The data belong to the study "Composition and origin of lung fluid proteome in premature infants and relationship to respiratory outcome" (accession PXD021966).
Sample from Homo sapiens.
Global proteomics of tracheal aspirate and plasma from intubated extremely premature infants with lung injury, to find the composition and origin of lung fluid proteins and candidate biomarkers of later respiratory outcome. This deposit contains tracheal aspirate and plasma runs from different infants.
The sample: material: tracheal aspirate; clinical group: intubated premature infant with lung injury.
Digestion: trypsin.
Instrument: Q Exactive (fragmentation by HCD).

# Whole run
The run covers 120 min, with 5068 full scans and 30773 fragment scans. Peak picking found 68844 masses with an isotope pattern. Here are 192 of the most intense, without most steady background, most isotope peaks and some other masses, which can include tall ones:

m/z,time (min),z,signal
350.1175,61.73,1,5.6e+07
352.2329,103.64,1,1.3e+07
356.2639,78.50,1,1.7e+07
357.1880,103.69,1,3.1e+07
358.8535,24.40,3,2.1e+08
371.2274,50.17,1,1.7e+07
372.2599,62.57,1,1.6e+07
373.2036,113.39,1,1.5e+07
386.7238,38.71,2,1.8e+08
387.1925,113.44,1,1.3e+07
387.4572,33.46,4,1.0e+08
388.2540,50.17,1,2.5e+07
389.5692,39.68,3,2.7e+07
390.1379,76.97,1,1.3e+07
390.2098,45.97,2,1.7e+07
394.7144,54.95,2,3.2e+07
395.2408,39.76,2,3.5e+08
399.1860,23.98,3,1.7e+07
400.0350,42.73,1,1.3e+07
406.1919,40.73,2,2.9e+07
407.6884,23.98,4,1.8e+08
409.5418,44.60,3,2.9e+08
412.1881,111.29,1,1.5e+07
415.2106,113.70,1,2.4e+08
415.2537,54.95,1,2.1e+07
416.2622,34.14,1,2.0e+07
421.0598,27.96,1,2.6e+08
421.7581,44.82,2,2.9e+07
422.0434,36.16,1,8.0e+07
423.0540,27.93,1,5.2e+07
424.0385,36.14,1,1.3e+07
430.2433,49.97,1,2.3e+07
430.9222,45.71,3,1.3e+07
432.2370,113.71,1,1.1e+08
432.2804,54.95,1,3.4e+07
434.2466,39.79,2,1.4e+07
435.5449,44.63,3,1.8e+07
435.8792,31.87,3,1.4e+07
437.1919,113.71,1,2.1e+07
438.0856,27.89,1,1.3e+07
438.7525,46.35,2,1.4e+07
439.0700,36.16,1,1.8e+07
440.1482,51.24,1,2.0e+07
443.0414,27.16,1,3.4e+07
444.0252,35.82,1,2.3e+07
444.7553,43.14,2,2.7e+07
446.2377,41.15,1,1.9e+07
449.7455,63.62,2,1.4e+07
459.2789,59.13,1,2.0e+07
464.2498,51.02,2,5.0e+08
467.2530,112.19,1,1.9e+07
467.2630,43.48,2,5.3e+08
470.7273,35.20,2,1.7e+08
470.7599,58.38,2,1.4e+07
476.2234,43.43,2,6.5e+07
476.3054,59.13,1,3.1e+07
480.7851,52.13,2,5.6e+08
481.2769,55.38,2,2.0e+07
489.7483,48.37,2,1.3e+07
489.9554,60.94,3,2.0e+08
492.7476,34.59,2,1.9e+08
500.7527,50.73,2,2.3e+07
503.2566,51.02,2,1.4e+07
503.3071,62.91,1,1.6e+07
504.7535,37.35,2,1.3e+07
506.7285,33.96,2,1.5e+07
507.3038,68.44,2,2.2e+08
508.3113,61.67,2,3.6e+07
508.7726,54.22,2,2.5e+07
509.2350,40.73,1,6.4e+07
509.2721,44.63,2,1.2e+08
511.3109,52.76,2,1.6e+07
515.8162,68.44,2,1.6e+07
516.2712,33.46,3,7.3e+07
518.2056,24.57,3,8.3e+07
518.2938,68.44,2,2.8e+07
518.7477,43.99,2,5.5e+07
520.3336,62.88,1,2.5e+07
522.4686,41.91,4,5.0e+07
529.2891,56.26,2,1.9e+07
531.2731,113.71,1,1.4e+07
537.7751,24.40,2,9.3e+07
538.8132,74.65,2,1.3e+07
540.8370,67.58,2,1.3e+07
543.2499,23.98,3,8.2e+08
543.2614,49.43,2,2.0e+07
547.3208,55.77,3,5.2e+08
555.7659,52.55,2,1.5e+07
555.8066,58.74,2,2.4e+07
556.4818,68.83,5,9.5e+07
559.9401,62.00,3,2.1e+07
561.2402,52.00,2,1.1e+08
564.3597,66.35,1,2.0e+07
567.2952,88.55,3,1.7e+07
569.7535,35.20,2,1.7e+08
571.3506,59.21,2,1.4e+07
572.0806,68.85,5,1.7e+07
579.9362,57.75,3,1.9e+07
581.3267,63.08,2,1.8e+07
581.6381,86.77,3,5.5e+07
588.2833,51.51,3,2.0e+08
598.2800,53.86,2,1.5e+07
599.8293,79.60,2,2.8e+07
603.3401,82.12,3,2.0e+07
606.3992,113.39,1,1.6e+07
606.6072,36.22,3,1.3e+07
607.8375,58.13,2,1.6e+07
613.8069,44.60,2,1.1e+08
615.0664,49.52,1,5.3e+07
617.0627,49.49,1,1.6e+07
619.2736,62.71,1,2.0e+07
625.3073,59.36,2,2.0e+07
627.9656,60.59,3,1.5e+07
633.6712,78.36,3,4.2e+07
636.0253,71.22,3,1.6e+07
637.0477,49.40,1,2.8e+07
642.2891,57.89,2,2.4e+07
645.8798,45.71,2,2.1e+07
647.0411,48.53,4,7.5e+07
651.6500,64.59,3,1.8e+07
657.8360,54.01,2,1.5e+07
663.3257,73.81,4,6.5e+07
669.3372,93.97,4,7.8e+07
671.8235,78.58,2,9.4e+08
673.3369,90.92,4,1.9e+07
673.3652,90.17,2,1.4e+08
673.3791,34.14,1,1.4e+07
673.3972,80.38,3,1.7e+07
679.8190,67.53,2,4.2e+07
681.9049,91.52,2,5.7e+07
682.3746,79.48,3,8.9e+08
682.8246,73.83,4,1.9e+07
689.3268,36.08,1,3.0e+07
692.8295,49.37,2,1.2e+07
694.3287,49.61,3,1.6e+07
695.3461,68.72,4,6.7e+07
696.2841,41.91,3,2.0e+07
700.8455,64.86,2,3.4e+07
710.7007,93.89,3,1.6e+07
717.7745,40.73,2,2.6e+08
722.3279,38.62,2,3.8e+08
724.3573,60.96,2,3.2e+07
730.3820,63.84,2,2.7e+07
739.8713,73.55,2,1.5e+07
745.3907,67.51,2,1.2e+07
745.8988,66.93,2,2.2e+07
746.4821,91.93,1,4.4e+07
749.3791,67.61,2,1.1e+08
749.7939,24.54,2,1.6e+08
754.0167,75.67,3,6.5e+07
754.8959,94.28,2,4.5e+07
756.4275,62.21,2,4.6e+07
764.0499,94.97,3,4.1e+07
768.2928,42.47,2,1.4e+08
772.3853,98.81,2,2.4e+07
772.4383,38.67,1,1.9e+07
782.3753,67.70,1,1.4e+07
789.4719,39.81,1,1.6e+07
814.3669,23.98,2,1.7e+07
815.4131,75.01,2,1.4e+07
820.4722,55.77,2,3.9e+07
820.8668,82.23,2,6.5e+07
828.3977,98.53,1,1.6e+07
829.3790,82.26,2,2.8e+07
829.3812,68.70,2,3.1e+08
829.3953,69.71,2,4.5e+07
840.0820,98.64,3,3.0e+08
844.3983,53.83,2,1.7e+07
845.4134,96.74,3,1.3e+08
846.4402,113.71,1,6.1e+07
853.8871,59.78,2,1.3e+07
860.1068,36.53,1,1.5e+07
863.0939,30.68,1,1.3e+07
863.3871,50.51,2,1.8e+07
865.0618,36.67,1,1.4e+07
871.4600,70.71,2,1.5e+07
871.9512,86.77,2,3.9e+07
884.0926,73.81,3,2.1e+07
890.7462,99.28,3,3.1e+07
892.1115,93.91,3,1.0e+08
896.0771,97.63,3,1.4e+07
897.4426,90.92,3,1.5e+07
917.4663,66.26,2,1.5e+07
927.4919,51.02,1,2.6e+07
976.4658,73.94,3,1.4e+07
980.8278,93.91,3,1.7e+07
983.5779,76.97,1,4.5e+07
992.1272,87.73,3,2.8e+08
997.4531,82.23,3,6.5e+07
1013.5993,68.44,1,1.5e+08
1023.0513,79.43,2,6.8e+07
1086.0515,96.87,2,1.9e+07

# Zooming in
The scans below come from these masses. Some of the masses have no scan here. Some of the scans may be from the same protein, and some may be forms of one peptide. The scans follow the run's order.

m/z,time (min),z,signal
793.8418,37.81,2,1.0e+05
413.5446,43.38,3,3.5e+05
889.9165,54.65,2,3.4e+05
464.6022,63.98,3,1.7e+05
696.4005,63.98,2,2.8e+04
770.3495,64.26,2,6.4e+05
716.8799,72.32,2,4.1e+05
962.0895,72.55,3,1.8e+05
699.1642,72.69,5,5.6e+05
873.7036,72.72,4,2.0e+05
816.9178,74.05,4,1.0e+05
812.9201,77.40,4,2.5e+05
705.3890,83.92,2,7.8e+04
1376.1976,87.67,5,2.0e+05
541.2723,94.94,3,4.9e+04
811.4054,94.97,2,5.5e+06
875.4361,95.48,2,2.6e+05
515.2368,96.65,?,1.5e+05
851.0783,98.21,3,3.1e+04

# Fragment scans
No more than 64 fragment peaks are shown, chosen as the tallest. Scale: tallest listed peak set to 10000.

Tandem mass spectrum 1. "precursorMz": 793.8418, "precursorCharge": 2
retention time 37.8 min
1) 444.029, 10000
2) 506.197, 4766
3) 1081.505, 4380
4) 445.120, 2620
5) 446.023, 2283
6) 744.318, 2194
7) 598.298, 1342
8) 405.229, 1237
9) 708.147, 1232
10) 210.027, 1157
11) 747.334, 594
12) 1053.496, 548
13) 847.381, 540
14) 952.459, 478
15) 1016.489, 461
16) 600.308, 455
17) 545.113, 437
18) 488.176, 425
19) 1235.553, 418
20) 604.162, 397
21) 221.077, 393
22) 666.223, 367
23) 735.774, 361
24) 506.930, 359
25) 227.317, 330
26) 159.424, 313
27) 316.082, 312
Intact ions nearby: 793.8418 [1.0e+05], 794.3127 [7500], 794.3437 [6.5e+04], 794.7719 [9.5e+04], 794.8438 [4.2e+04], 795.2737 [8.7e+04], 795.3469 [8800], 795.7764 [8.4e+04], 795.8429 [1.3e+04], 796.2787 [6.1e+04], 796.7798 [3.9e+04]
Possible peptides:
1. SRQPEPEQEPGMSD | fairly confident, 90%
Interpreted peaks:
1) 444.029, 10000 none
2) 506.197, 4766 y5
3) 1081.505, 4380 b9
4) 445.120, 2620 none
5) 446.023, 2283 none
6) 744.318, 2194 none
7) 598.298, 1342 b5
8) 405.229, 1237 none
9) 708.147, 1232 none
10) 210.027, 1157 none
11) 747.334, 594 none
12) 1053.496, 548 none
13) 847.381, 540 none
14) 952.459, 478 b8
15) 1016.489, 461 none
16) 600.308, 455 none
17) 545.113, 437 none
18) 488.176, 425 y5-18
19) 1235.553, 418 b11
20) 604.162, 397 none
21) 221.077, 393 y2
22) 666.223, 367 none
23) 735.774, 361 none
24) 506.930, 359 none
25) 227.317, 330 none
26) 159.424, 313 none
27) 316.082, 312 none

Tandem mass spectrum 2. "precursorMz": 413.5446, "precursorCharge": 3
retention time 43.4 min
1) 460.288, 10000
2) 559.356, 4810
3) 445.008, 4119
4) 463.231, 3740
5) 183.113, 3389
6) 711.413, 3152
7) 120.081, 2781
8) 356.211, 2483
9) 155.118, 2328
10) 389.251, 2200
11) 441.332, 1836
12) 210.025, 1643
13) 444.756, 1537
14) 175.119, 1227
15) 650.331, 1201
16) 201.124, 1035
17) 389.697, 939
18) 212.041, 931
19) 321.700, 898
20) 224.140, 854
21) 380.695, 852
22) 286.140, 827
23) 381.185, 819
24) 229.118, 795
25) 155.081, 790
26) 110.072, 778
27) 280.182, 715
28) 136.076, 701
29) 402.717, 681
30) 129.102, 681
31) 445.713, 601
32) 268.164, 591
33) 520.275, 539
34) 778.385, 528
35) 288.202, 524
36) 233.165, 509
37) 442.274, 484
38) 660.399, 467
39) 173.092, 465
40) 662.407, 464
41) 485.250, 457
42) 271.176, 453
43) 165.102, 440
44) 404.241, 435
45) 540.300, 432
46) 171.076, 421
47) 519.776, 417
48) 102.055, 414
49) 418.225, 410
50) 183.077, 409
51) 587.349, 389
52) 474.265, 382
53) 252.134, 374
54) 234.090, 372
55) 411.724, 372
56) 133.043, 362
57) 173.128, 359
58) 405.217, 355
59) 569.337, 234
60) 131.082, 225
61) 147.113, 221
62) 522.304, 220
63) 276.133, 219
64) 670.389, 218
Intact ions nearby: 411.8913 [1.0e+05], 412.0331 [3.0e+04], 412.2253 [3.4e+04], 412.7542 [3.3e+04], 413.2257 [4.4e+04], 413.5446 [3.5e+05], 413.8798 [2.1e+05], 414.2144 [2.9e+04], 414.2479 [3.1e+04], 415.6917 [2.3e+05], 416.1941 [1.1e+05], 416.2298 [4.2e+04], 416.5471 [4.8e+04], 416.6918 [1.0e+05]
Possible peptides:
1. EAIFQDTMRK | confident, 99%
Interpreted peaks:
1) 460.288, 10000 none
2) 559.356, 4810 none
3) 445.008, 4119 none
4) 463.231, 3740 y7(2+)
5) 183.113, 3389 none
6) 711.413, 3152 none
7) 120.081, 2781 F immonium
8) 356.211, 2483 none
9) 155.118, 2328 none
10) 389.251, 2200 none
11) 441.332, 1836 none
12) 210.025, 1643 none
13) 444.756, 1537 none
14) 175.119, 1227 none
15) 650.331, 1201 y5
16) 201.124, 1035 none
17) 389.697, 939 y6(2+)
18) 212.041, 931 none
19) 321.700, 898 none
20) 224.140, 854 none
21) 380.695, 852 y6-18(2+)
22) 286.140, 827 none
23) 381.185, 819 y6-17(2+)
24) 229.118, 795 none
25) 155.081, 790 none
26) 110.072, 778 none
27) 280.182, 715 none
28) 136.076, 701 none
29) 402.717, 681 none
30) 129.102, 681 y1-18
31) 445.713, 601 none
32) 268.164, 591 none
33) 520.275, 539 y8(2+) 13C
34) 778.385, 528 y6
35) 288.202, 524 none
36) 233.165, 509 none
37) 442.274, 484 none
38) 660.399, 467 none
39) 173.092, 465 a2
40) 662.407, 464 none
41) 485.250, 457 none
42) 271.176, 453 none
43) 165.102, 440 none
44) 404.241, 435 none
45) 540.300, 432 none
46) 171.076, 421 none
47) 519.776, 417 y8(2+)
48) 102.055, 414 a1
49) 418.225, 410 none
50) 183.077, 409 b2-18
51) 587.349, 389 none
52) 474.265, 382 none
53) 252.134, 374 none
54) 234.090, 372 none
55) 411.724, 372 none
56) 133.043, 362 none
57) 173.128, 359 none
58) 405.217, 355 none
59) 569.337, 234 none
60) 131.082, 225 none
61) 147.113, 221 y1
62) 522.304, 220 none
63) 276.133, 219 none
64) 670.389, 218 none

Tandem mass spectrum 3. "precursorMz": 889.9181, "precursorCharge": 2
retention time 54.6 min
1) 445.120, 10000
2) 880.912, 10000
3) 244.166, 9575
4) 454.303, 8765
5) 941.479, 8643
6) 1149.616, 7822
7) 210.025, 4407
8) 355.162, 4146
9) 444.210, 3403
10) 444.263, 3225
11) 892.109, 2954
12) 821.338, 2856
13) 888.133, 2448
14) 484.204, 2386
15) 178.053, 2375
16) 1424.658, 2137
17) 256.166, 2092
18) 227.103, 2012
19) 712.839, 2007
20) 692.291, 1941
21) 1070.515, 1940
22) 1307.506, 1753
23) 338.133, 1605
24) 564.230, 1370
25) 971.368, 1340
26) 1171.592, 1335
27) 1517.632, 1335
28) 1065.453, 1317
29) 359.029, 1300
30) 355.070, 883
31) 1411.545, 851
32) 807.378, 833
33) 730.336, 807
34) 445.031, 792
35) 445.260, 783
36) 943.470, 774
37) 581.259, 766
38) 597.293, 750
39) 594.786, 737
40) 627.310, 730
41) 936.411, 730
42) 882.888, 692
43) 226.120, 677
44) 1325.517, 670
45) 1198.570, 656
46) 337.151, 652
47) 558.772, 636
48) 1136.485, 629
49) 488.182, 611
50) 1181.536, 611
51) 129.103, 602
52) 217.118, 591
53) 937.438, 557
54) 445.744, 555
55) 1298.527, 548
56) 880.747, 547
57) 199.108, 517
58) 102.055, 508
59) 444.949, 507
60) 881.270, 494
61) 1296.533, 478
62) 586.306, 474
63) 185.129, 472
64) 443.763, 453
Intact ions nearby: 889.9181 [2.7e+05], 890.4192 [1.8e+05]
Possible peptides:
1. QPEPEQEPGMSDPLPK | fairly confident, 90%
Interpreted peaks:
1) 445.120, 10000 none
2) 880.912, 10000 prec-18(2+)
3) 244.166, 9575 y2
4) 454.303, 8765 y4
5) 941.479, 8643 y9
6) 1149.616, 7822 none
7) 210.025, 4407 none
8) 355.162, 4146 b3
9) 444.210, 3403 none
10) 444.263, 3225 none
11) 892.109, 2954 none
12) 821.338, 2856 b7-17
13) 888.133, 2448 none
14) 484.204, 2386 int EPEQ
15) 178.053, 2375 none
16) 1424.658, 2137 y13
17) 256.166, 2092 none
18) 227.103, 2012 int PE
19) 712.839, 2007 y13(2+)
20) 692.291, 1941 b6-17
21) 1070.515, 1940 y10
22) 1307.506, 1753 b12-18
23) 338.133, 1605 b3-17
24) 564.230, 1370 b5-17
25) 971.368, 1340 none
26) 1171.592, 1335 none
27) 1517.632, 1335 b14-18
28) 1065.453, 1317 none
29) 359.029, 1300 none
30) 355.070, 883 none
31) 1411.545, 851 none
32) 807.378, 833 none
33) 730.336, 807 none
34) 445.031, 792 none
35) 445.260, 783 none
36) 943.470, 774 none
37) 581.259, 766 b5
38) 597.293, 750 none
39) 594.786, 737 none
40) 627.310, 730 none
41) 936.411, 730 none
42) 882.888, 692 none
43) 226.120, 677 b2
44) 1325.517, 670 b12
45) 1198.570, 656 y11
46) 337.151, 652 b3-18
47) 558.772, 636 none
48) 1136.485, 629 none
49) 488.182, 611 int PGMSD
50) 1181.536, 611 y11-17
51) 129.103, 602 y1-18
52) 217.118, 591 none
53) 937.438, 557 none
54) 445.744, 555 none
55) 1298.527, 548 none
56) 880.747, 547 none
57) 199.108, 517 int PE-28
58) 102.055, 508 E immonium
59) 444.949, 507 none
60) 881.270, 494 none
61) 1296.533, 478 none
62) 586.306, 474 none
63) 185.129, 472 none
64) 443.763, 453 none

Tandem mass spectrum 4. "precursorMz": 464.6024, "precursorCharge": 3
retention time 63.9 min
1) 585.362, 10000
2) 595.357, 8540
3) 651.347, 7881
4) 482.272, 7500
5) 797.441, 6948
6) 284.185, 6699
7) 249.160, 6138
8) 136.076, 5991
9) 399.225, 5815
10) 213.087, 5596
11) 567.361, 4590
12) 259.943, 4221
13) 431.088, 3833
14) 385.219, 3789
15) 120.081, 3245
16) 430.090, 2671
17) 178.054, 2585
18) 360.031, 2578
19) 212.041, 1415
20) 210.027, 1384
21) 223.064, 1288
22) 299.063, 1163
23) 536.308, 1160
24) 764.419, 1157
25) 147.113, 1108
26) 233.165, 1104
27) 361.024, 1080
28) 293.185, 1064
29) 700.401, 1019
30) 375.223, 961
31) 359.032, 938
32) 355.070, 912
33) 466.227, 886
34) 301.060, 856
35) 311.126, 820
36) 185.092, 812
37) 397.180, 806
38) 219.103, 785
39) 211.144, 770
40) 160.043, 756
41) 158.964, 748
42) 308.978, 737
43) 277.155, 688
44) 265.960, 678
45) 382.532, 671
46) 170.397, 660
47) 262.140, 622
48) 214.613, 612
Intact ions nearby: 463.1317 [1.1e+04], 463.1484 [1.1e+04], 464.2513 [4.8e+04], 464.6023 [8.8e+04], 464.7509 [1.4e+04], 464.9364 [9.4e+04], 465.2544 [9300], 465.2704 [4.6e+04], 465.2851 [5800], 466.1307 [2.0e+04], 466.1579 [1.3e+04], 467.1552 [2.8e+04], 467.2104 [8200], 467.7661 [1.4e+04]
Possible peptides:
1. LRDPLPDPLLDK | confident, 99%
Interpreted peaks:
1) 585.362, 10000 y5
2) 595.357, 8540 b5
3) 651.347, 7881 none
4) 482.272, 7500 b4
5) 797.441, 6948 y7
6) 284.185, 6699 none
7) 249.160, 6138 none
8) 136.076, 5991 none
9) 399.225, 5815 y7(2+)
10) 213.087, 5596 int DP
11) 567.361, 4590 a5
12) 259.943, 4221 none
13) 431.088, 3833 none
14) 385.219, 3789 b3
15) 120.081, 3245 none
16) 430.090, 2671 none
17) 178.054, 2585 none
18) 360.031, 2578 none
19) 212.041, 1415 none
20) 210.027, 1384 none
21) 223.064, 1288 none
22) 299.063, 1163 none
23) 536.308, 1160 int PDPLL
24) 764.419, 1157 none
25) 147.113, 1108 y1
26) 233.165, 1104 none
27) 361.024, 1080 none
28) 293.185, 1064 y5(2+)
29) 700.401, 1019 none
30) 375.223, 961 y3
31) 359.032, 938 none
32) 355.070, 912 none
33) 466.227, 886 none
34) 301.060, 856 none
35) 311.126, 820 none
36) 185.092, 812 int DP-28
37) 397.180, 806 none
38) 219.103, 785 none
39) 211.144, 770 int PL
40) 160.043, 756 none
41) 158.964, 748 none
42) 308.978, 737 none
43) 277.155, 688 none
44) 265.960, 678 none
45) 382.532, 671 none
46) 170.397, 660 none
47) 262.140, 622 y2
48) 214.613, 612 none

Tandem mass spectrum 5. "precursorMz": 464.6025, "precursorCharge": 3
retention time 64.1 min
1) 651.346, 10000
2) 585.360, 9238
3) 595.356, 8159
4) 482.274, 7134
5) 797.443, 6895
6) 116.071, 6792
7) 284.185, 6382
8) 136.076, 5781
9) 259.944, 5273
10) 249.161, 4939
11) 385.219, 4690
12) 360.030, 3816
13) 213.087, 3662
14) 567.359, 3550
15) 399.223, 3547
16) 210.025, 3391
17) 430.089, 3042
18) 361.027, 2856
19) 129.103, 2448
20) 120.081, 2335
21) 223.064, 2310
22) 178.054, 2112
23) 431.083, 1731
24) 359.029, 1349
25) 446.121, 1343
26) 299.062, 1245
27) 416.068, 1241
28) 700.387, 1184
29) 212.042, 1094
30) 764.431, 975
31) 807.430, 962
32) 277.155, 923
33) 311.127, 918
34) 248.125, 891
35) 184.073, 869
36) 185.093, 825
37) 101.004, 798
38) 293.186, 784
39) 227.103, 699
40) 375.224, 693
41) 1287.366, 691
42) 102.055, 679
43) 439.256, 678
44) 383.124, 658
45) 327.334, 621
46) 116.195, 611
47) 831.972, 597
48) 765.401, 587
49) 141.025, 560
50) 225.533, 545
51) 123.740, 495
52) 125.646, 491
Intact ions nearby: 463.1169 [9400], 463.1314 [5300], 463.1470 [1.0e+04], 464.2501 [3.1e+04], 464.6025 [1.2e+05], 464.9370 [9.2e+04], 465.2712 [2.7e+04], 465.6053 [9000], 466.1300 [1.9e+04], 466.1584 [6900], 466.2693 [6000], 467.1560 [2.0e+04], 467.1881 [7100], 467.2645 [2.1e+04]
Same precursor as scan 4 and at about the same time. Shared peaks include scan 4's b3, b4, b5, y3, y5, y5(2+), y7 and y7(2+).
Possible peptides:
1. LRDPLPDPLLDK | confident, 99%
Interpreted peaks:
1) 651.346, 10000 none
2) 585.360, 9238 y5
3) 595.356, 8159 b5
4) 482.274, 7134 b4
5) 797.443, 6895 y7
6) 116.071, 6792 none
7) 284.185, 6382 none
8) 136.076, 5781 none
9) 259.944, 5273 none
10) 249.161, 4939 none
11) 385.219, 4690 b3
12) 360.030, 3816 none
13) 213.087, 3662 none
14) 567.359, 3550 a5
15) 399.223, 3547 y7(2+)
16) 210.025, 3391 none
17) 430.089, 3042 none
18) 361.027, 2856 none
19) 129.103, 2448 y1-18
20) 120.081, 2335 none
21) 223.064, 2310 none
22) 178.054, 2112 none
23) 431.083, 1731 none
24) 359.029, 1349 none
25) 446.121, 1343 none
26) 299.062, 1245 none
27) 416.068, 1241 none
28) 700.387, 1184 y6
29) 212.042, 1094 none
30) 764.431, 975 none
31) 807.430, 962 b7
32) 277.155, 923 none
33) 311.127, 918 none
34) 248.125, 891 none
35) 184.073, 869 none
36) 185.093, 825 none
37) 101.004, 798 none
38) 293.186, 784 y5(2+)
39) 227.103, 699 none
40) 375.224, 693 y3
41) 1287.366, 691 none
42) 102.055, 679 none
43) 439.256, 678 int DPLL
44) 383.124, 658 none
45) 327.334, 621 none
46) 116.195, 611 none
47) 831.972, 597 none
48) 765.401, 587 none
49) 141.025, 560 none
50) 225.533, 545 none
51) 123.740, 495 none
52) 125.646, 491 none

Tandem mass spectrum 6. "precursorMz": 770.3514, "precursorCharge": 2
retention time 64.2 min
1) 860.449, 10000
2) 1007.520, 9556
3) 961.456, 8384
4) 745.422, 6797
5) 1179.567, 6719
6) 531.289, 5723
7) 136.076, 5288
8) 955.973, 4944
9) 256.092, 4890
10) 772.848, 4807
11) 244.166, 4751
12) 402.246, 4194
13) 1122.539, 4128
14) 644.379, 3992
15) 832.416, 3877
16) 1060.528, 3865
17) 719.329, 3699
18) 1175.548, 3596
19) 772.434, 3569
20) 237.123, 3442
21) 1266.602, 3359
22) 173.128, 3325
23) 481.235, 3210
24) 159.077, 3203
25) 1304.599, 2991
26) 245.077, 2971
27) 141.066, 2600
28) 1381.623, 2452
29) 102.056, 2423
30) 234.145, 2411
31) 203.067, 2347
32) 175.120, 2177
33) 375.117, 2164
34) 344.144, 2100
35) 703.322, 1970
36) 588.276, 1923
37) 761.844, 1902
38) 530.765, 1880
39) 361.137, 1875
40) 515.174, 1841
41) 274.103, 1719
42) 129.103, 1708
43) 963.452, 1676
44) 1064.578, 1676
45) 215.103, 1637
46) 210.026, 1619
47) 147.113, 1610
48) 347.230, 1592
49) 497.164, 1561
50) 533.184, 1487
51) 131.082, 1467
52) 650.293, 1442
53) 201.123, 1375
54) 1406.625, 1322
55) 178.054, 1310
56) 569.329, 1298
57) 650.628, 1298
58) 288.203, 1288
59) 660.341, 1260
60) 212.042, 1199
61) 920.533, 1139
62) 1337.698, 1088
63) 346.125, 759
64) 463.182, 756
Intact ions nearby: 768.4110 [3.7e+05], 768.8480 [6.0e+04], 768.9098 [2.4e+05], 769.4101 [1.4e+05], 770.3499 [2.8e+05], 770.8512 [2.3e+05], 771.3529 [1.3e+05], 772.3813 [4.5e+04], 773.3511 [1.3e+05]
Possible peptides:
1. GTDSGDFDTLENLR | confident, 99%
Interpreted peaks:
1) 860.449, 10000 y7
2) 1007.520, 9556 y8
3) 961.456, 8384 none
4) 745.422, 6797 y6
5) 1179.567, 6719 y10
6) 531.289, 5723 y4
7) 136.076, 5288 none
8) 955.973, 4944 none
9) 256.092, 4890 b3-18
10) 772.848, 4807 none
11) 244.166, 4751 none
12) 402.246, 4194 y3
13) 1122.539, 4128 y9
14) 644.379, 3992 y5
15) 832.416, 3877 none
16) 1060.528, 3865 none
17) 719.329, 3699 none
18) 1175.548, 3596 none
19) 772.434, 3569 none
20) 237.123, 3442 none
21) 1266.602, 3359 y11
22) 173.128, 3325 none
23) 481.235, 3210 none
24) 159.077, 3203 b2
25) 1304.599, 2991 none
26) 245.077, 2971 none
27) 141.066, 2600 b2-18
28) 1381.623, 2452 y12
29) 102.056, 2423 E immonium
30) 234.145, 2411 none
31) 203.067, 2347 int DS
32) 175.120, 2177 y1
33) 375.117, 2164 int DSGD
34) 344.144, 2100 none
35) 703.322, 1970 none
36) 588.276, 1923 none
37) 761.844, 1902 prec-17(2+)
38) 530.765, 1880 none
39) 361.137, 1875 b4
40) 515.174, 1841 b6-18
41) 274.103, 1719 b3
42) 129.103, 1708 none
43) 963.452, 1676 none
44) 1064.578, 1676 none
45) 215.103, 1637 none
46) 210.026, 1619 none
47) 147.113, 1610 none
48) 347.230, 1592 none
49) 497.164, 1561 none
50) 533.184, 1487 b6
51) 131.082, 1467 a2
52) 650.293, 1442 none
53) 201.123, 1375 none
54) 1406.625, 1322 none
55) 178.054, 1310 none
56) 569.329, 1298 none
57) 650.628, 1298 none
58) 288.203, 1288 y2
59) 660.341, 1260 none
60) 212.042, 1199 none
61) 920.533, 1139 none
62) 1337.698, 1088 none
63) 346.125, 759 none
64) 463.182, 756 none

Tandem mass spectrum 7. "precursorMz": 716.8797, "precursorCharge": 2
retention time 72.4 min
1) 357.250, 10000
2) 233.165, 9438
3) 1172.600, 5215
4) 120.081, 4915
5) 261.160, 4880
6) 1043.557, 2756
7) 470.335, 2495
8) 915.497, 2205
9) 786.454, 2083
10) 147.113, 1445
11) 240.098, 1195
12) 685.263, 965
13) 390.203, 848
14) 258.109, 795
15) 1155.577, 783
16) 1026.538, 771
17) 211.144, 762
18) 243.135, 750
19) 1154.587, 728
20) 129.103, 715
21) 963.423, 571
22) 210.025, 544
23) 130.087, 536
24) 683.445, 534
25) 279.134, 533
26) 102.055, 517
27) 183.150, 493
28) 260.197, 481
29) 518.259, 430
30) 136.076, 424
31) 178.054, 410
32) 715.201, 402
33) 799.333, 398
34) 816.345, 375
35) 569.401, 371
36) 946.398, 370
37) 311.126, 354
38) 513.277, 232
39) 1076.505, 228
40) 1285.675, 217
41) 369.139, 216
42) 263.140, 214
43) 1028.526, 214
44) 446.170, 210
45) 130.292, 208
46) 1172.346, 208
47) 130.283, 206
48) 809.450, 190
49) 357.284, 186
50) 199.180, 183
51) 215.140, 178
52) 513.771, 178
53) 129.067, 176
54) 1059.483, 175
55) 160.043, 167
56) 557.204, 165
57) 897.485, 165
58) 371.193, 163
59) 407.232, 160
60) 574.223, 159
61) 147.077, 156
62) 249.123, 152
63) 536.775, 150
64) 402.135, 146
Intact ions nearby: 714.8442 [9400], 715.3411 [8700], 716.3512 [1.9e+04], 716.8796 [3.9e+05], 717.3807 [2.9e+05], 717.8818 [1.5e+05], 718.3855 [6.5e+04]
Possible peptides:
1. FLEQECNVLPLK | confident, 99%
Interpreted peaks:
1) 357.250, 10000 y3
2) 233.165, 9438 a2
3) 1172.600, 5215 y10
4) 120.081, 4915 F immonium
5) 261.160, 4880 b2
6) 1043.557, 2756 y9
7) 470.335, 2495 y4
8) 915.497, 2205 y8
9) 786.454, 2083 y7
10) 147.113, 1445 y1
11) 240.098, 1195 int EQ-18
12) 685.263, 965 none
13) 390.203, 848 b3
14) 258.109, 795 int EQ
15) 1155.577, 783 y10-17
16) 1026.538, 771 y9-17
17) 211.144, 762 int LP
18) 243.135, 750 int LE
19) 1154.587, 728 y10-18
20) 129.103, 715 y1-18
21) 963.423, 571 b8
22) 210.025, 544 none
23) 130.087, 536 y1-17
24) 683.445, 534 y6
25) 279.134, 533 none
26) 102.055, 517 E immonium
27) 183.150, 493 int LP-28
28) 260.197, 481 y2
29) 518.259, 430 b4
30) 136.076, 424 none
31) 178.054, 410 none
32) 715.201, 402 none
33) 799.333, 398 none
34) 816.345, 375 none
35) 569.401, 371 y5
36) 946.398, 370 b8-17
37) 311.126, 354 none
38) 513.277, 232 y9-18(2+)
39) 1076.505, 228 b9
40) 1285.675, 217 y11
41) 369.139, 216 none
42) 263.140, 214 none
43) 1028.526, 214 none
44) 446.170, 210 int ECNV
45) 130.292, 208 none
46) 1172.346, 208 none
47) 130.283, 206 none
48) 809.450, 190 none
49) 357.284, 186 none
50) 199.180, 183 none
51) 215.140, 178 int LE-28
52) 513.771, 178 y9-17(2+)
53) 129.067, 176 none
54) 1059.483, 175 b9-17
55) 160.043, 167 none
56) 557.204, 165 none
57) 897.485, 165 y8-18
58) 371.193, 163 int LEQ
59) 407.232, 160 none
60) 574.223, 159 none
61) 147.077, 156 none
62) 249.123, 152 none
63) 536.775, 150 none
64) 402.135, 146 none

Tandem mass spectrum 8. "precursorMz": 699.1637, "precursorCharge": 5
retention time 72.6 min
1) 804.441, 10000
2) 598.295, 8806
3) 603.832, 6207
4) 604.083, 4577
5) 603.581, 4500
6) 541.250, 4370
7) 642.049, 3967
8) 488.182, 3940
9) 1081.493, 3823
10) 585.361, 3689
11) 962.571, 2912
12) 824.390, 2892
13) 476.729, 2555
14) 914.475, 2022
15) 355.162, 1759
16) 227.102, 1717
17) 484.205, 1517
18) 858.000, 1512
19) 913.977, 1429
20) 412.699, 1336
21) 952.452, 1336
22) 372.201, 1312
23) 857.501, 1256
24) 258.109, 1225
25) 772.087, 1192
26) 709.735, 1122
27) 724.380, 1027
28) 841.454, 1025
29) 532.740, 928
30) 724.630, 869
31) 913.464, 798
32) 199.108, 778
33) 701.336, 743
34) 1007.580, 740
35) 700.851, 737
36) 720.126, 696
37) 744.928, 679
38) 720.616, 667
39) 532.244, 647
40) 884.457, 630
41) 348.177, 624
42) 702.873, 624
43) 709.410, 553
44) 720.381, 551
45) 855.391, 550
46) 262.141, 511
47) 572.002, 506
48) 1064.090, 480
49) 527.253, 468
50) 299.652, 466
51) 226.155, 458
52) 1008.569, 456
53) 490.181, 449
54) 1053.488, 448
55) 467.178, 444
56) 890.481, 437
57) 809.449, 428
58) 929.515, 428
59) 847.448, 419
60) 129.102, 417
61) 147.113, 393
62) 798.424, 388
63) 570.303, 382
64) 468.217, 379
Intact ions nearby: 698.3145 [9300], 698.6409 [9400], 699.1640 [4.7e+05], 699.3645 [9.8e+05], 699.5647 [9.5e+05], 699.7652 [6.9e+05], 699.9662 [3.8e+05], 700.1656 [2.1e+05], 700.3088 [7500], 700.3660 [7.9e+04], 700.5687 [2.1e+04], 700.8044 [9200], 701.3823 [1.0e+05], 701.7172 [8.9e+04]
Against scan 1, the neutral mass is about 1905.11 Da heavier. Shared peaks include scan 1's b5, b8 and b9.
Possible peptides:
1. SRQPEPEQEPGMSDPLPKPLRDPLPDPLLDK | confident, 99%
Interpreted peaks:
1) 804.441, 10000 y22(3+)
2) 598.295, 8806 b5
3) 603.832, 6207 none
4) 604.083, 4577 none
5) 603.581, 4500 none
6) 541.250, 4370 b9(2+)
7) 642.049, 3967 y17(3+)
8) 488.182, 3940 int PGMSD
9) 1081.493, 3823 b9
10) 585.361, 3689 y5
11) 962.571, 2912 y17(2+)
12) 824.390, 2892 b7
13) 476.729, 2555 b8(2+)
14) 914.475, 2022 none
15) 355.162, 1759 int QPE
16) 227.102, 1717 int PE
17) 484.205, 1517 int EPEQ
18) 858.000, 1512 y15(2+) 13C
19) 913.977, 1429 none
20) 412.699, 1336 b7(2+)
21) 952.452, 1336 b8
22) 372.201, 1312 b3
23) 857.501, 1256 y15(2+)
24) 258.109, 1225 int EQ
25) 772.087, 1192 y21(3+)
26) 709.735, 1122 none
27) 724.380, 1027 none
28) 841.454, 1025 none
29) 532.740, 928 b9-17(2+)
30) 724.630, 869 none
31) 913.464, 798 none
32) 199.108, 778 int PE-28
33) 701.336, 743 none
34) 1007.580, 740 y9
35) 700.851, 737 none
36) 720.126, 696 none
37) 744.928, 679 y13(2+)
38) 720.616, 667 none
39) 532.244, 647 b9-18(2+)
40) 884.457, 630 none
41) 348.177, 624 b6(2+)
42) 702.873, 624 none
43) 709.410, 553 none
44) 720.381, 551 none
45) 855.391, 550 none
46) 262.141, 511 y2
47) 572.002, 506 y15(3+)
48) 1064.090, 480 none
49) 527.253, 468 none
50) 299.652, 466 b5(2+)
51) 226.155, 458 int PK
52) 1008.569, 456 none
53) 490.181, 449 none
54) 1053.488, 448 none
55) 467.178, 444 none
56) 890.481, 437 none
57) 809.449, 428 none
58) 929.515, 428 none
59) 847.448, 419 y23(3+)
60) 129.102, 417 y1-18
61) 147.113, 393 y1
62) 798.424, 388 none
63) 570.303, 382 a5
64) 468.217, 379 b8-17(2+)

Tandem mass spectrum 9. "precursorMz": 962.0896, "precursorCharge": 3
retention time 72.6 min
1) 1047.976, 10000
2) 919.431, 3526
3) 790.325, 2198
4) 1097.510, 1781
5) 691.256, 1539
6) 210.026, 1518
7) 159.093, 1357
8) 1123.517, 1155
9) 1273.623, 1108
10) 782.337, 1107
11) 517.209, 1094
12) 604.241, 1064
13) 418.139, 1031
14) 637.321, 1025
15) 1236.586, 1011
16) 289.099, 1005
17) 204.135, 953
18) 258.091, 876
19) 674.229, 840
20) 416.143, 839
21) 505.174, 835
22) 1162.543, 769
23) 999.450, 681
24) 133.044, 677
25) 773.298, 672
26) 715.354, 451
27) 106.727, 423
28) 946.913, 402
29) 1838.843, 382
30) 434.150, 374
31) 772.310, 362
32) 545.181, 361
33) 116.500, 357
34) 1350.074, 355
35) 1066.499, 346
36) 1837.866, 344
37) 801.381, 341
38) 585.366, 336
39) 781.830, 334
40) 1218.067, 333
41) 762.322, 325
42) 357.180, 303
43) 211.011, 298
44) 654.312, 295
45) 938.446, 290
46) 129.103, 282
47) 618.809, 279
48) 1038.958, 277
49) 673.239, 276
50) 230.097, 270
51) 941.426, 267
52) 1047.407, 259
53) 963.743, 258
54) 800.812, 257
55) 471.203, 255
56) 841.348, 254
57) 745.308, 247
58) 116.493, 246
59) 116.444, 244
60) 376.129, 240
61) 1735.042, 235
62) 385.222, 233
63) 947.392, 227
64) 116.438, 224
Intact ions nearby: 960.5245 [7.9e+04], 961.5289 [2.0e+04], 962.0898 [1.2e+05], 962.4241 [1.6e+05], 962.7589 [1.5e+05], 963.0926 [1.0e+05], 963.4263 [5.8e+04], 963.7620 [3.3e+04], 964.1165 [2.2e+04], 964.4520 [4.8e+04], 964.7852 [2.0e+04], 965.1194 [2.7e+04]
Possible peptides:
1. WSC[Carbamidomethyl]QEVPC[Carbamidomethyl]PGTC[Carbamidomethyl]SVLGGAHFSTFDGK | fairly confident, 90%
Interpreted peaks:
1) 1047.976, 10000 y20(2+)
2) 919.431, 3526 y18(2+)
3) 790.325, 2198 b6
4) 1097.510, 1781 y21(2+)
5) 691.256, 1539 b5
6) 210.026, 1518 none
7) 159.093, 1357 W immonium
8) 1123.517, 1155 y11
9) 1273.623, 1108 none
10) 782.337, 1107 none
11) 517.209, 1094 int C[Carbamidomethyl]QEV
12) 604.241, 1064 none
13) 418.139, 1031 int C[Carbamidomethyl]QE
14) 637.321, 1025 none
15) 1236.586, 1011 y12
16) 289.099, 1005 int C[Carbamidomethyl]Q
17) 204.135, 953 y2
18) 258.091, 876 int PC[Carbamidomethyl]
19) 674.229, 840 b5-17
20) 416.143, 839 b3-18
21) 505.174, 835 int SC[Carbamidomethyl]QE
22) 1162.543, 769 none
23) 999.450, 681 y19(2+)
24) 133.044, 677 C(cam) immonium
25) 773.298, 672 b6-17
26) 715.354, 451 none
27) 106.727, 423 none
28) 946.913, 402 none
29) 1838.843, 382 none
30) 434.150, 374 b3
31) 772.310, 362 b6-18
32) 545.181, 361 b4-17
33) 116.500, 357 none
34) 1350.074, 355 none
35) 1066.499, 346 y10
36) 1837.866, 344 y18
37) 801.381, 341 y7
38) 585.366, 336 none
39) 781.830, 334 none
40) 1218.067, 333 none
41) 762.322, 325 a6
42) 357.180, 303 int QEV
43) 211.011, 298 none
44) 654.312, 295 y6
45) 938.446, 290 y8
46) 129.103, 282 y1-18
47) 618.809, 279 y12(2+)
48) 1038.958, 277 y20-18(2+)
49) 673.239, 276 b5-18
50) 230.097, 270 int PC[Carbamidomethyl]-28
51) 941.426, 267 none
52) 1047.407, 259 b8
53) 963.743, 258 none
54) 800.812, 257 none
55) 471.203, 255 none
56) 841.348, 254 none
57) 745.308, 247 none
58) 116.493, 246 none
59) 116.444, 244 none
60) 376.129, 240 int SC[Carbamidomethyl]Q
61) 1735.042, 235 none
62) 385.222, 233 none
63) 947.392, 227 none
64) 116.438, 224 none

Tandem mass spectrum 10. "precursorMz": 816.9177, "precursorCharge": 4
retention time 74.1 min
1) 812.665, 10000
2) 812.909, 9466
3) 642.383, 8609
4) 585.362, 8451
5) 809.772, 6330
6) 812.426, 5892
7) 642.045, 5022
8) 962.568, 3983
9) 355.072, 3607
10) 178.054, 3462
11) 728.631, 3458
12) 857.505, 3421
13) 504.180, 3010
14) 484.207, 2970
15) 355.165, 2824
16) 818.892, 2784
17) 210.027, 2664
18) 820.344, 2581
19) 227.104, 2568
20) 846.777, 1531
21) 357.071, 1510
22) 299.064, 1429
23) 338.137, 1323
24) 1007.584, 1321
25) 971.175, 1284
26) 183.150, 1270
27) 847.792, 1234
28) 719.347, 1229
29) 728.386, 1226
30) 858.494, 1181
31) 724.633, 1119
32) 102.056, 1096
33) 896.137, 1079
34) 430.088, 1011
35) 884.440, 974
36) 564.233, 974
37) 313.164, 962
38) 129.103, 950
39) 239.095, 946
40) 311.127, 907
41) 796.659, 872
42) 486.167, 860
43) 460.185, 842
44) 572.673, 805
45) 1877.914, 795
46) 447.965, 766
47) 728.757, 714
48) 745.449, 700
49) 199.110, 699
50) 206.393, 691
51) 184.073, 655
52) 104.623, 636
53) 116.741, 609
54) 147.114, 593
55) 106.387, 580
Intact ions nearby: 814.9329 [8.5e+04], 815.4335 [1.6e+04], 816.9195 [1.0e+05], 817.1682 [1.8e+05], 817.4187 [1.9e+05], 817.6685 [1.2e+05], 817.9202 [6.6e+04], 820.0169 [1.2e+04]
Compared with scan 8, this peptide measures about 227.14 Da lighter. The peaks in common include scan 8's y1, y5, y9, y15(2+), y17(2+) and y17(3+).
Possible peptides:
1. QPEPEQEPGM[Oxidation]SDPLPKPLRDPLPDPLLDK | fairly confident, 90%
Interpreted peaks:
1) 812.665, 10000 prec-17(4+)
2) 812.909, 9466 prec-17(4+) 13C
3) 642.383, 8609 y17(3+) 13C
4) 585.362, 8451 y5
5) 809.772, 6330 y22(3+)
6) 812.426, 5892 prec-18(4+)
7) 642.045, 5022 y17(3+)
8) 962.568, 3983 y17(2+)
9) 355.072, 3607 none
10) 178.054, 3462 none
11) 728.631, 3458 y26(4+) 13C
12) 857.505, 3421 y15(2+)
13) 504.180, 3010 int PGM[Oxidation]SD
14) 484.207, 2970 int EPEQ
15) 355.165, 2824 b3
16) 818.892, 2784 none
17) 210.027, 2664 none
18) 820.344, 2581 b7-18
19) 227.104, 2568 int PE
20) 846.777, 1531 none
21) 357.071, 1510 none
22) 299.064, 1429 none
23) 338.137, 1323 b3-17
24) 1007.584, 1321 y9
25) 971.175, 1284 none
26) 183.150, 1270 none
27) 847.792, 1234 none
28) 719.347, 1229 none
29) 728.386, 1226 y26(4+)
30) 858.494, 1181 none
31) 724.633, 1119 none
32) 102.056, 1096 E immonium
33) 896.137, 1079 none
34) 430.088, 1011 none
35) 884.440, 974 none
36) 564.233, 974 b5-17
37) 313.164, 962 none
38) 129.103, 950 y1-18
39) 239.095, 946 none
40) 311.127, 907 none
41) 796.659, 872 none
42) 486.167, 860 none
43) 460.185, 842 none
44) 572.673, 805 none
45) 1877.914, 795 none
46) 447.965, 766 none
47) 728.757, 714 none
48) 745.449, 700 none
49) 199.110, 699 int PE-28
50) 206.393, 691 none
51) 184.073, 655 none
52) 104.623, 636 none
53) 116.741, 609 none
54) 147.114, 593 y1
55) 106.387, 580 none

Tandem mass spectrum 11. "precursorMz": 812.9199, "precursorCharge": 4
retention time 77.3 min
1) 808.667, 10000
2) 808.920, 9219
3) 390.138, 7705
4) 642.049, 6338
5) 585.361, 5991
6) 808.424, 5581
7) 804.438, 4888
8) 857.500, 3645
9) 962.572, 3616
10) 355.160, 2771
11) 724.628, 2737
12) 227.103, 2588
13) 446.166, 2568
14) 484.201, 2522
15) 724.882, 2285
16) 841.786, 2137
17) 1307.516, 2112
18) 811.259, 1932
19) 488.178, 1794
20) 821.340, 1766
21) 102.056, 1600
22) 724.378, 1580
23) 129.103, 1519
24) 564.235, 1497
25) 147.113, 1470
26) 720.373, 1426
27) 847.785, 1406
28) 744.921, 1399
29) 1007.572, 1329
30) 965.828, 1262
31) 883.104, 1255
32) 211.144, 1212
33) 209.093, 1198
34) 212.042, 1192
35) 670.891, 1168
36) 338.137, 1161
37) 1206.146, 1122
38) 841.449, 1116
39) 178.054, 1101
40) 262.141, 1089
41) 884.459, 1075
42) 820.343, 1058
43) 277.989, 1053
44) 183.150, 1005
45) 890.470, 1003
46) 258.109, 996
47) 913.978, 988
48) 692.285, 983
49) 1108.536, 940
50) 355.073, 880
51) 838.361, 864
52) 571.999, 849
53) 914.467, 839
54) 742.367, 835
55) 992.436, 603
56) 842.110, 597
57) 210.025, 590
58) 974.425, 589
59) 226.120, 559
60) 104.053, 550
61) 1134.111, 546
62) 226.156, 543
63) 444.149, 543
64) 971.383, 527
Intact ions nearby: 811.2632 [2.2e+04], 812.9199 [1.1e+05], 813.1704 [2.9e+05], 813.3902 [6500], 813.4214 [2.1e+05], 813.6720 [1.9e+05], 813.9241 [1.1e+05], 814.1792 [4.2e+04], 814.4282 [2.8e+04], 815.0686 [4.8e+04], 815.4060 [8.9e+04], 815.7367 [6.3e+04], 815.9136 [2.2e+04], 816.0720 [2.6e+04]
Compared with scan 10, the neutral mass is about 15.99 Da lighter. The peaks in common include that scan's b3, y1, y5, y9, y15(2+), y17(2+) and y17(3+). Moved by the same mass, divided by the ion's charge: scan 10's y22(3+) to 804.438, y26(4+) to 724.378.
Possible peptides:
1. QPEPEQEPGMSDPLPKPLRDPLPDPLLDK | fairly confident, 90%
Interpreted peaks:
1) 808.667, 10000 prec-17(4+)
2) 808.920, 9219 prec-17(4+) 13C
3) 390.138, 7705 none
4) 642.049, 6338 y17(3+)
5) 585.361, 5991 y5
6) 808.424, 5581 prec-18(4+)
7) 804.438, 4888 y22(3+)
8) 857.500, 3645 y15(2+)
9) 962.572, 3616 y17(2+)
10) 355.160, 2771 b3
11) 724.628, 2737 y26(4+) 13C
12) 227.103, 2588 int PE
13) 446.166, 2568 none
14) 484.201, 2522 int EPEQ
15) 724.882, 2285 y26(4+) 13C2
16) 841.786, 2137 none
17) 1307.516, 2112 b12-18
18) 811.259, 1932 none
19) 488.178, 1794 none
20) 821.340, 1766 b7-17
21) 102.056, 1600 E immonium
22) 724.378, 1580 y26(4+)
23) 129.103, 1519 y1-18
24) 564.235, 1497 b5-17
25) 147.113, 1470 y1
26) 720.373, 1426 none
27) 847.785, 1406 none
28) 744.921, 1399 y13(2+)
29) 1007.572, 1329 y9
30) 965.828, 1262 none
31) 883.104, 1255 none
32) 211.144, 1212 int PL
33) 209.093, 1198 b2-17
34) 212.042, 1192 none
35) 670.891, 1168 none
36) 338.137, 1161 b3-17
37) 1206.146, 1122 y22(2+)
38) 841.449, 1116 none
39) 178.054, 1101 none
40) 262.141, 1089 y2
41) 884.459, 1075 none
42) 820.343, 1058 b7-18
43) 277.989, 1053 none
44) 183.150, 1005 int PL-28
45) 890.470, 1003 none
46) 258.109, 996 int EQ
47) 913.978, 988 none
48) 692.285, 983 b6-17
49) 1108.536, 940 none
50) 355.073, 880 none
51) 838.361, 864 b7
52) 571.999, 849 y15(3+)
53) 914.467, 839 none
54) 742.367, 835 none
55) 992.436, 603 b9
56) 842.110, 597 none
57) 210.025, 590 none
58) 974.425, 589 b9-18
59) 226.120, 559 b2
60) 104.053, 550 M immonium
61) 1134.111, 546 none
62) 226.156, 543 int PK
63) 444.149, 543 none
64) 971.383, 527 none

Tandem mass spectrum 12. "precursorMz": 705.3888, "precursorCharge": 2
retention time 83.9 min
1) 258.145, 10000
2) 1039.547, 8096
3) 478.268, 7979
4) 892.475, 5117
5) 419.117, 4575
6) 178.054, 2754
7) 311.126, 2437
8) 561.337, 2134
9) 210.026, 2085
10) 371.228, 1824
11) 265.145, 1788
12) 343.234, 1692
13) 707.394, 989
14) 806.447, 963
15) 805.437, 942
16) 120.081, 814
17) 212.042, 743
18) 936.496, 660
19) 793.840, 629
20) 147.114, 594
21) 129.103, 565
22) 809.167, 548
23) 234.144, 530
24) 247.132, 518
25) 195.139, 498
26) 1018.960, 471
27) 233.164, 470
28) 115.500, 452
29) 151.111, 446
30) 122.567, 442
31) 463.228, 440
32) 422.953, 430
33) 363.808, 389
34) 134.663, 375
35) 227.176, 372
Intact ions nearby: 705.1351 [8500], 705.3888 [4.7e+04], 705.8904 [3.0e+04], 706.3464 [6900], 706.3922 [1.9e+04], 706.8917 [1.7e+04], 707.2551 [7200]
Possible peptides:
1. SGLIFSVEVPFSK | confident, 99%
Interpreted peaks:
1) 258.145, 10000 b3
2) 1039.547, 8096 y9
3) 478.268, 7979 y4
4) 892.475, 5117 y8
5) 419.117, 4575 none
6) 178.054, 2754 none
7) 311.126, 2437 none
8) 561.337, 2134 none
9) 210.026, 2085 none
10) 371.228, 1824 b4
11) 265.145, 1788 none
12) 343.234, 1692 a4
13) 707.394, 989 none
14) 806.447, 963 y7 13C
15) 805.437, 942 y7
16) 120.081, 814 F immonium
17) 212.042, 743 none
18) 936.496, 660 none
19) 793.840, 629 none
20) 147.114, 594 y1
21) 129.103, 565 y1-18
22) 809.167, 548 none
23) 234.144, 530 y2
24) 247.132, 518 none
25) 195.139, 498 none
26) 1018.960, 471 none
27) 233.164, 470 none
28) 115.500, 452 none
29) 151.111, 446 none
30) 122.567, 442 none
31) 463.228, 440 none
32) 422.953, 430 none
33) 363.808, 389 none
34) 134.663, 375 none
35) 227.176, 372 int LI

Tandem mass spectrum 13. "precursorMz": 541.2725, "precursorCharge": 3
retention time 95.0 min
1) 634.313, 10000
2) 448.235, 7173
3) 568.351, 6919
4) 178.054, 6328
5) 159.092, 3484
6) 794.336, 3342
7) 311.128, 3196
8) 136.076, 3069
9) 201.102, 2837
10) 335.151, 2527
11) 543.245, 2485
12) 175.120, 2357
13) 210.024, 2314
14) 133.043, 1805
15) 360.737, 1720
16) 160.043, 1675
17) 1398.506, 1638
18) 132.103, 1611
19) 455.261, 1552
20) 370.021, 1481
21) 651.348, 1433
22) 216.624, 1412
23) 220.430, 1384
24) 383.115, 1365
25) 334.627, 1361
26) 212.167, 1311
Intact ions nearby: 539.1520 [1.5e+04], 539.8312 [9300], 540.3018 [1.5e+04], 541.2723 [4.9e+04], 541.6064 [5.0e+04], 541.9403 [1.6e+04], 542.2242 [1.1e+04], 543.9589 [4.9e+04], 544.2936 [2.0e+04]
Possible peptides:
1. FPIPLPYC[Carbamidomethyl]WLC[Carbamidomethyl]R | confident, 99%
Interpreted peaks:
1) 634.313, 10000 y4
2) 448.235, 7173 y3
3) 568.351, 6919 b5
4) 178.054, 6328 none
5) 159.092, 3484 W immonium
6) 794.336, 3342 y5
7) 311.128, 3196 none
8) 136.076, 3069 Y immonium
9) 201.102, 2837 none
10) 335.151, 2527 y2
11) 543.245, 2485 none
12) 175.120, 2357 y1
13) 210.024, 2314 none
14) 133.043, 1805 C(cam) immonium
15) 360.737, 1720 none
16) 160.043, 1675 none
17) 1398.506, 1638 none
18) 132.103, 1611 none
19) 455.261, 1552 b4
20) 370.021, 1481 none
21) 651.348, 1433 none
22) 216.624, 1412 none
23) 220.430, 1384 none
24) 383.115, 1365 none
25) 334.627, 1361 none
26) 212.167, 1311 none

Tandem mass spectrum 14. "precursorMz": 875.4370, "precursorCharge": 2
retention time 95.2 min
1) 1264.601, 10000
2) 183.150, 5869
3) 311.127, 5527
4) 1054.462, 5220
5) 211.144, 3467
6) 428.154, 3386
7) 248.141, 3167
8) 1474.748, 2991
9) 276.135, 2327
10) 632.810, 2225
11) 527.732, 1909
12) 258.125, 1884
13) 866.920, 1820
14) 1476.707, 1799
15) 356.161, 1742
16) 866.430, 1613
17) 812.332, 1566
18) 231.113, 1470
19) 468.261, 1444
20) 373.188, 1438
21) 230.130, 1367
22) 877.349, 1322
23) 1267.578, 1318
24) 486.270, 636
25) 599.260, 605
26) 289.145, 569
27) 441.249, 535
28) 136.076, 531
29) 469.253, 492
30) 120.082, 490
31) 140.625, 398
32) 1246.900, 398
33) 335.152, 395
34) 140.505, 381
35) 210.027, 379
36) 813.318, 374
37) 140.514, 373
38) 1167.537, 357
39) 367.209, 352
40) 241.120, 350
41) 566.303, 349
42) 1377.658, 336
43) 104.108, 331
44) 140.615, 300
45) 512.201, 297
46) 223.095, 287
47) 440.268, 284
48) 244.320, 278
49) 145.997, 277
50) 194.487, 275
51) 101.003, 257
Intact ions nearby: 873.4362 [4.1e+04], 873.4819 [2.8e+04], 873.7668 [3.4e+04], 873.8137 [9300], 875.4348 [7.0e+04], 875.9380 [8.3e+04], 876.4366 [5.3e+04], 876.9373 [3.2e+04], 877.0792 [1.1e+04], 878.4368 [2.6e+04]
Possible peptides:
1. QFPIPLPYC[Carbamidomethyl]WLC[Carbamidomethyl]R | confident, 99%
Interpreted peaks:
1) 1264.601, 10000 y9
2) 183.150, 5869 int PI-28
3) 311.127, 5527 none
4) 1054.462, 5220 y7
5) 211.144, 3467 int PI
6) 428.154, 3386 none
7) 248.141, 3167 a2
8) 1474.748, 2991 y11
9) 276.135, 2327 b2
10) 632.810, 2225 y9(2+)
11) 527.732, 1909 y7(2+)
12) 258.125, 1884 b2-18
13) 866.920, 1820 prec-17(2+)
14) 1476.707, 1799 none
15) 356.161, 1742 b3-17
16) 866.430, 1613 prec-18(2+)
17) 812.332, 1566 none
18) 231.113, 1470 none
19) 468.261, 1444 b4-18
20) 373.188, 1438 b3
21) 230.130, 1367 none
22) 877.349, 1322 none
23) 1267.578, 1318 none
24) 486.270, 636 b4
25) 599.260, 605 none
26) 289.145, 569 none
27) 441.249, 535 none
28) 136.076, 531 Y immonium
29) 469.253, 492 b4-17
30) 120.082, 490 F immonium
31) 140.625, 398 none
32) 1246.900, 398 none
33) 335.152, 395 y2
34) 140.505, 381 none
35) 210.027, 379 none
36) 813.318, 374 none
37) 140.514, 373 none
38) 1167.537, 357 y8
39) 367.209, 352 none
40) 241.120, 350 none
41) 566.303, 349 b5-17
42) 1377.658, 336 y10
43) 104.108, 331 none
44) 140.615, 300 none
45) 512.201, 297 none
46) 223.095, 287 none
47) 440.268, 284 none
48) 244.320, 278 none
49) 145.997, 277 none
50) 194.487, 275 none
51) 101.003, 257 none

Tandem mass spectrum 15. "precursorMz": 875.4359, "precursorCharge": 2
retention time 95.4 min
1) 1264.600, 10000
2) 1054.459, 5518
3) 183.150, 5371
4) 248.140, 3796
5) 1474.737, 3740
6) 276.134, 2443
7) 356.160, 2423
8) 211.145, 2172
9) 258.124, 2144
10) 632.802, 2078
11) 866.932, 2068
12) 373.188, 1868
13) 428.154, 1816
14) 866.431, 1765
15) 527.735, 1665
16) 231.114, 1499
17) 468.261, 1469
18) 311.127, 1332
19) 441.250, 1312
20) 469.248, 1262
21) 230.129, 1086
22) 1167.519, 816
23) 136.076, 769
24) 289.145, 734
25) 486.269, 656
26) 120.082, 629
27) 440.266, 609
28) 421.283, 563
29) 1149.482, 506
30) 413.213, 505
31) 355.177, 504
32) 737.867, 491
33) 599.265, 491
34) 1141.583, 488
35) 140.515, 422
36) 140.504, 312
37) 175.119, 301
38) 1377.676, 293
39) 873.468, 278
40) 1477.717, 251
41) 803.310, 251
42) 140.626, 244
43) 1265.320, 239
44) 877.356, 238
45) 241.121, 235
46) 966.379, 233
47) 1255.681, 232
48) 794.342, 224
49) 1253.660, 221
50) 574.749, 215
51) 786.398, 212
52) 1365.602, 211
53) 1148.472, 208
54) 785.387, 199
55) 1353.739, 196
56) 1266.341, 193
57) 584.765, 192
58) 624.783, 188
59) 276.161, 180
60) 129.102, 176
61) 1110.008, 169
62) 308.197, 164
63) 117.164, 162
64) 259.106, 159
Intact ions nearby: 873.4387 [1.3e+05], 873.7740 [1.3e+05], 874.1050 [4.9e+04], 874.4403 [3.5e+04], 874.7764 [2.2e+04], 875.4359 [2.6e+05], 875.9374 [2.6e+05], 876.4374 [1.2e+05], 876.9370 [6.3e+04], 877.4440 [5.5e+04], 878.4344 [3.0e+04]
Same precursor as scan 14 and at about the same time. Shared peaks include that scan's b3, b4, y7, y7(2+), y9, y9(2+), y10 and y11.
Possible peptides:
1. QFPIPLPYC[Carbamidomethyl]WLC[Carbamidomethyl]R | confident, 99%
Interpreted peaks:
1) 1264.600, 10000 y9
2) 1054.459, 5518 y7
3) 183.150, 5371 int PI-28
4) 248.140, 3796 a2
5) 1474.737, 3740 y11
6) 276.134, 2443 b2
7) 356.160, 2423 b3-17
8) 211.145, 2172 int PI
9) 258.124, 2144 b2-18
10) 632.802, 2078 y9(2+)
11) 866.932, 2068 prec-17(2+)
12) 373.188, 1868 b3
13) 428.154, 1816 none
14) 866.431, 1765 prec-18(2+)
15) 527.735, 1665 y7(2+)
16) 231.114, 1499 none
17) 468.261, 1469 b4-18
18) 311.127, 1332 none
19) 441.250, 1312 none
20) 469.248, 1262 b4-17
21) 230.129, 1086 none
22) 1167.519, 816 none
23) 136.076, 769 Y immonium
24) 289.145, 734 none
25) 486.269, 656 b4
26) 120.082, 629 F immonium
27) 440.266, 609 none
28) 421.283, 563 int PIPL
29) 1149.482, 506 none
30) 413.213, 505 none
31) 355.177, 504 b3-18
32) 737.867, 491 y11(2+)
33) 599.265, 491 none
34) 1141.583, 488 none
35) 140.515, 422 none
36) 140.504, 312 none
37) 175.119, 301 y1
38) 1377.676, 293 y10
39) 873.468, 278 none
40) 1477.717, 251 none
41) 803.310, 251 none
42) 140.626, 244 none
43) 1265.320, 239 none
44) 877.356, 238 none
45) 241.121, 235 none
46) 966.379, 233 none
47) 1255.681, 232 none
48) 794.342, 224 y5
49) 1253.660, 221 none
50) 574.749, 215 none
51) 786.398, 212 none
52) 1365.602, 211 none
53) 1148.472, 208 none
54) 785.387, 199 none
55) 1353.739, 196 none
56) 1266.341, 193 none
57) 584.765, 192 none
58) 624.783, 188 none
59) 276.161, 180 none
60) 129.102, 176 none
61) 1110.008, 169 none
62) 308.197, 164 int PIP
63) 117.164, 162 none
64) 259.106, 159 b2-17

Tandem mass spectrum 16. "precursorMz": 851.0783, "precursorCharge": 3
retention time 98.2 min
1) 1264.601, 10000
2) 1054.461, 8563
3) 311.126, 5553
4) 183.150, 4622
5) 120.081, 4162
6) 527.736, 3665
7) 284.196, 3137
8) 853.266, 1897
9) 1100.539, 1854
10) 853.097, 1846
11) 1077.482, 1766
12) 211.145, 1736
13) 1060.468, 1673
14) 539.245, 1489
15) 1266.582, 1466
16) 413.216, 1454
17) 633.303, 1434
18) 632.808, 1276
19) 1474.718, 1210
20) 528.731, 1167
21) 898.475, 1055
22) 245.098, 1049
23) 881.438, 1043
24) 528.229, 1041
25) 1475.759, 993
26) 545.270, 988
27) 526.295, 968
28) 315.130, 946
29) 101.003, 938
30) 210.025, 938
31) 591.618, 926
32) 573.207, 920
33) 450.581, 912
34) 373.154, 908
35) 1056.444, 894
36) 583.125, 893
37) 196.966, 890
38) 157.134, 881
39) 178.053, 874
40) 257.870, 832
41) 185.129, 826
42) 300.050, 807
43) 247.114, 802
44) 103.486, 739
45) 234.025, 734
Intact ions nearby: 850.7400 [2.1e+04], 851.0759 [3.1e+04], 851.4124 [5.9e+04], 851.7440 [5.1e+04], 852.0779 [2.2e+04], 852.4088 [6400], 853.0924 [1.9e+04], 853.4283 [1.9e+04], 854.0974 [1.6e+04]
Compared with scan 14, this peptide measures about 801.35 Da heavier. Shared peaks include scan 14's y7, y7(2+), y9, y9(2+) and y11. Shifted by that mass: scan 14's b2 to 1077.482 (b9 here).
Possible peptides:
1. TQDLSEQQFPIPLPYC[Carbamidomethyl]WLC[Carbamidomethyl]R | tentative, 60%
Interpreted peaks:
1) 1264.601, 10000 y9
2) 1054.461, 8563 y7
3) 311.126, 5553 none
4) 183.150, 4622 int PI-28
5) 120.081, 4162 F immonium
6) 527.736, 3665 y7(2+)
7) 284.196, 3137 none
8) 853.266, 1897 none
9) 1100.539, 1854 none
10) 853.097, 1846 none
11) 1077.482, 1766 b9
12) 211.145, 1736 int PI
13) 1060.468, 1673 b9-17
14) 539.245, 1489 none
15) 1266.582, 1466 none
16) 413.216, 1454 none
17) 633.303, 1434 none
18) 632.808, 1276 y9(2+)
19) 1474.718, 1210 y11
20) 528.731, 1167 none
21) 898.475, 1055 none
22) 245.098, 1049 none
23) 881.438, 1043 none
24) 528.229, 1041 b5-17
25) 1475.759, 993 none
26) 545.270, 988 none
27) 526.295, 968 none
28) 315.130, 946 none
29) 101.003, 938 none
30) 210.025, 938 none
31) 591.618, 926 none
32) 573.207, 920 none
33) 450.581, 912 none
34) 373.154, 908 none
35) 1056.444, 894 none
36) 583.125, 893 none
37) 196.966, 890 none
38) 157.134, 881 none
39) 178.053, 874 none
40) 257.870, 832 none
41) 185.129, 826 none
42) 300.050, 807 none
43) 247.114, 802 none
44) 103.486, 739 none
45) 234.025, 734 none

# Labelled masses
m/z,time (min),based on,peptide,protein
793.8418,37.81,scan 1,SRQPEPEQEPGMSD,SFTPB
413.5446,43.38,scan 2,EAIFQDTMRK,SFTPB
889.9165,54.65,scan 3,QPEPEQEPGMSDPLPK,SFTPB
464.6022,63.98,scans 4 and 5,LRDPLPDPLLDK,SFTPB
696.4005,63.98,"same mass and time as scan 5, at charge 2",LRDPLPDPLLDK,SFTPB
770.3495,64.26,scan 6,GTDSGDFDTLENLR,MUC5AC
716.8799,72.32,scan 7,FLEQECNVLPLK,SFTPB
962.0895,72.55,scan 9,WSC[Carbamidomethyl]QEVPC[Carbamidomethyl]PGTC[Carbamidomethyl]SVLGGAHFSTFDGK,MUC5AC
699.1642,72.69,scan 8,SRQPEPEQEPGMSDPLPKPLRDPLPDPLLDK,SFTPB
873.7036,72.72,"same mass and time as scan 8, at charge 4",SRQPEPEQEPGMSDPLPKPLRDPLPDPLLDK,SFTPB
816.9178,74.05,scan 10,QPEPEQEPGM[Oxidation]SDPLPKPLRDPLPDPLLDK,SFTPB
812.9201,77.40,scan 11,QPEPEQEPGMSDPLPKPLRDPLPDPLLDK,SFTPB
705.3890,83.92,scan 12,SGLIFSVEVPFSK,MUC5AC
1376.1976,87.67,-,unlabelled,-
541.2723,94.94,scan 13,FPIPLPYC[Carbamidomethyl]WLC[Carbamidomethyl]R,SFTPB
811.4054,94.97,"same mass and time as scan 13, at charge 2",FPIPLPYC[Carbamidomethyl]WLC[Carbamidomethyl]R,SFTPB
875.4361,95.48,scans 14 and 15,QFPIPLPYC[Carbamidomethyl]WLC[Carbamidomethyl]R,SFTPB
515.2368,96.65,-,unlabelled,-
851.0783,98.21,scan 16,TQDLSEQQFPIPLPYC[Carbamidomethyl]WLC[Carbamidomethyl]R (uncertain),"SFTPB, if the peptide is right"

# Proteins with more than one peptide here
- Scans 1, 2, 3, 4, 5, 7, 8, 10, 11, 13, 14 and 15: 9 peptides of Pulmonary surfactant-associated protein B (SFTPB, P07988). These scans cover residues 85-106, 145-175 and 200-212 of its 381 residues. Scan 16 may belong here too.
- Scans 6, 9 and 12: 3 peptides of Mucin-5AC (MUC5AC, P98088). These scans cover residues 423-448, 1401-1414 and 5042-5054 of its 5654 residues.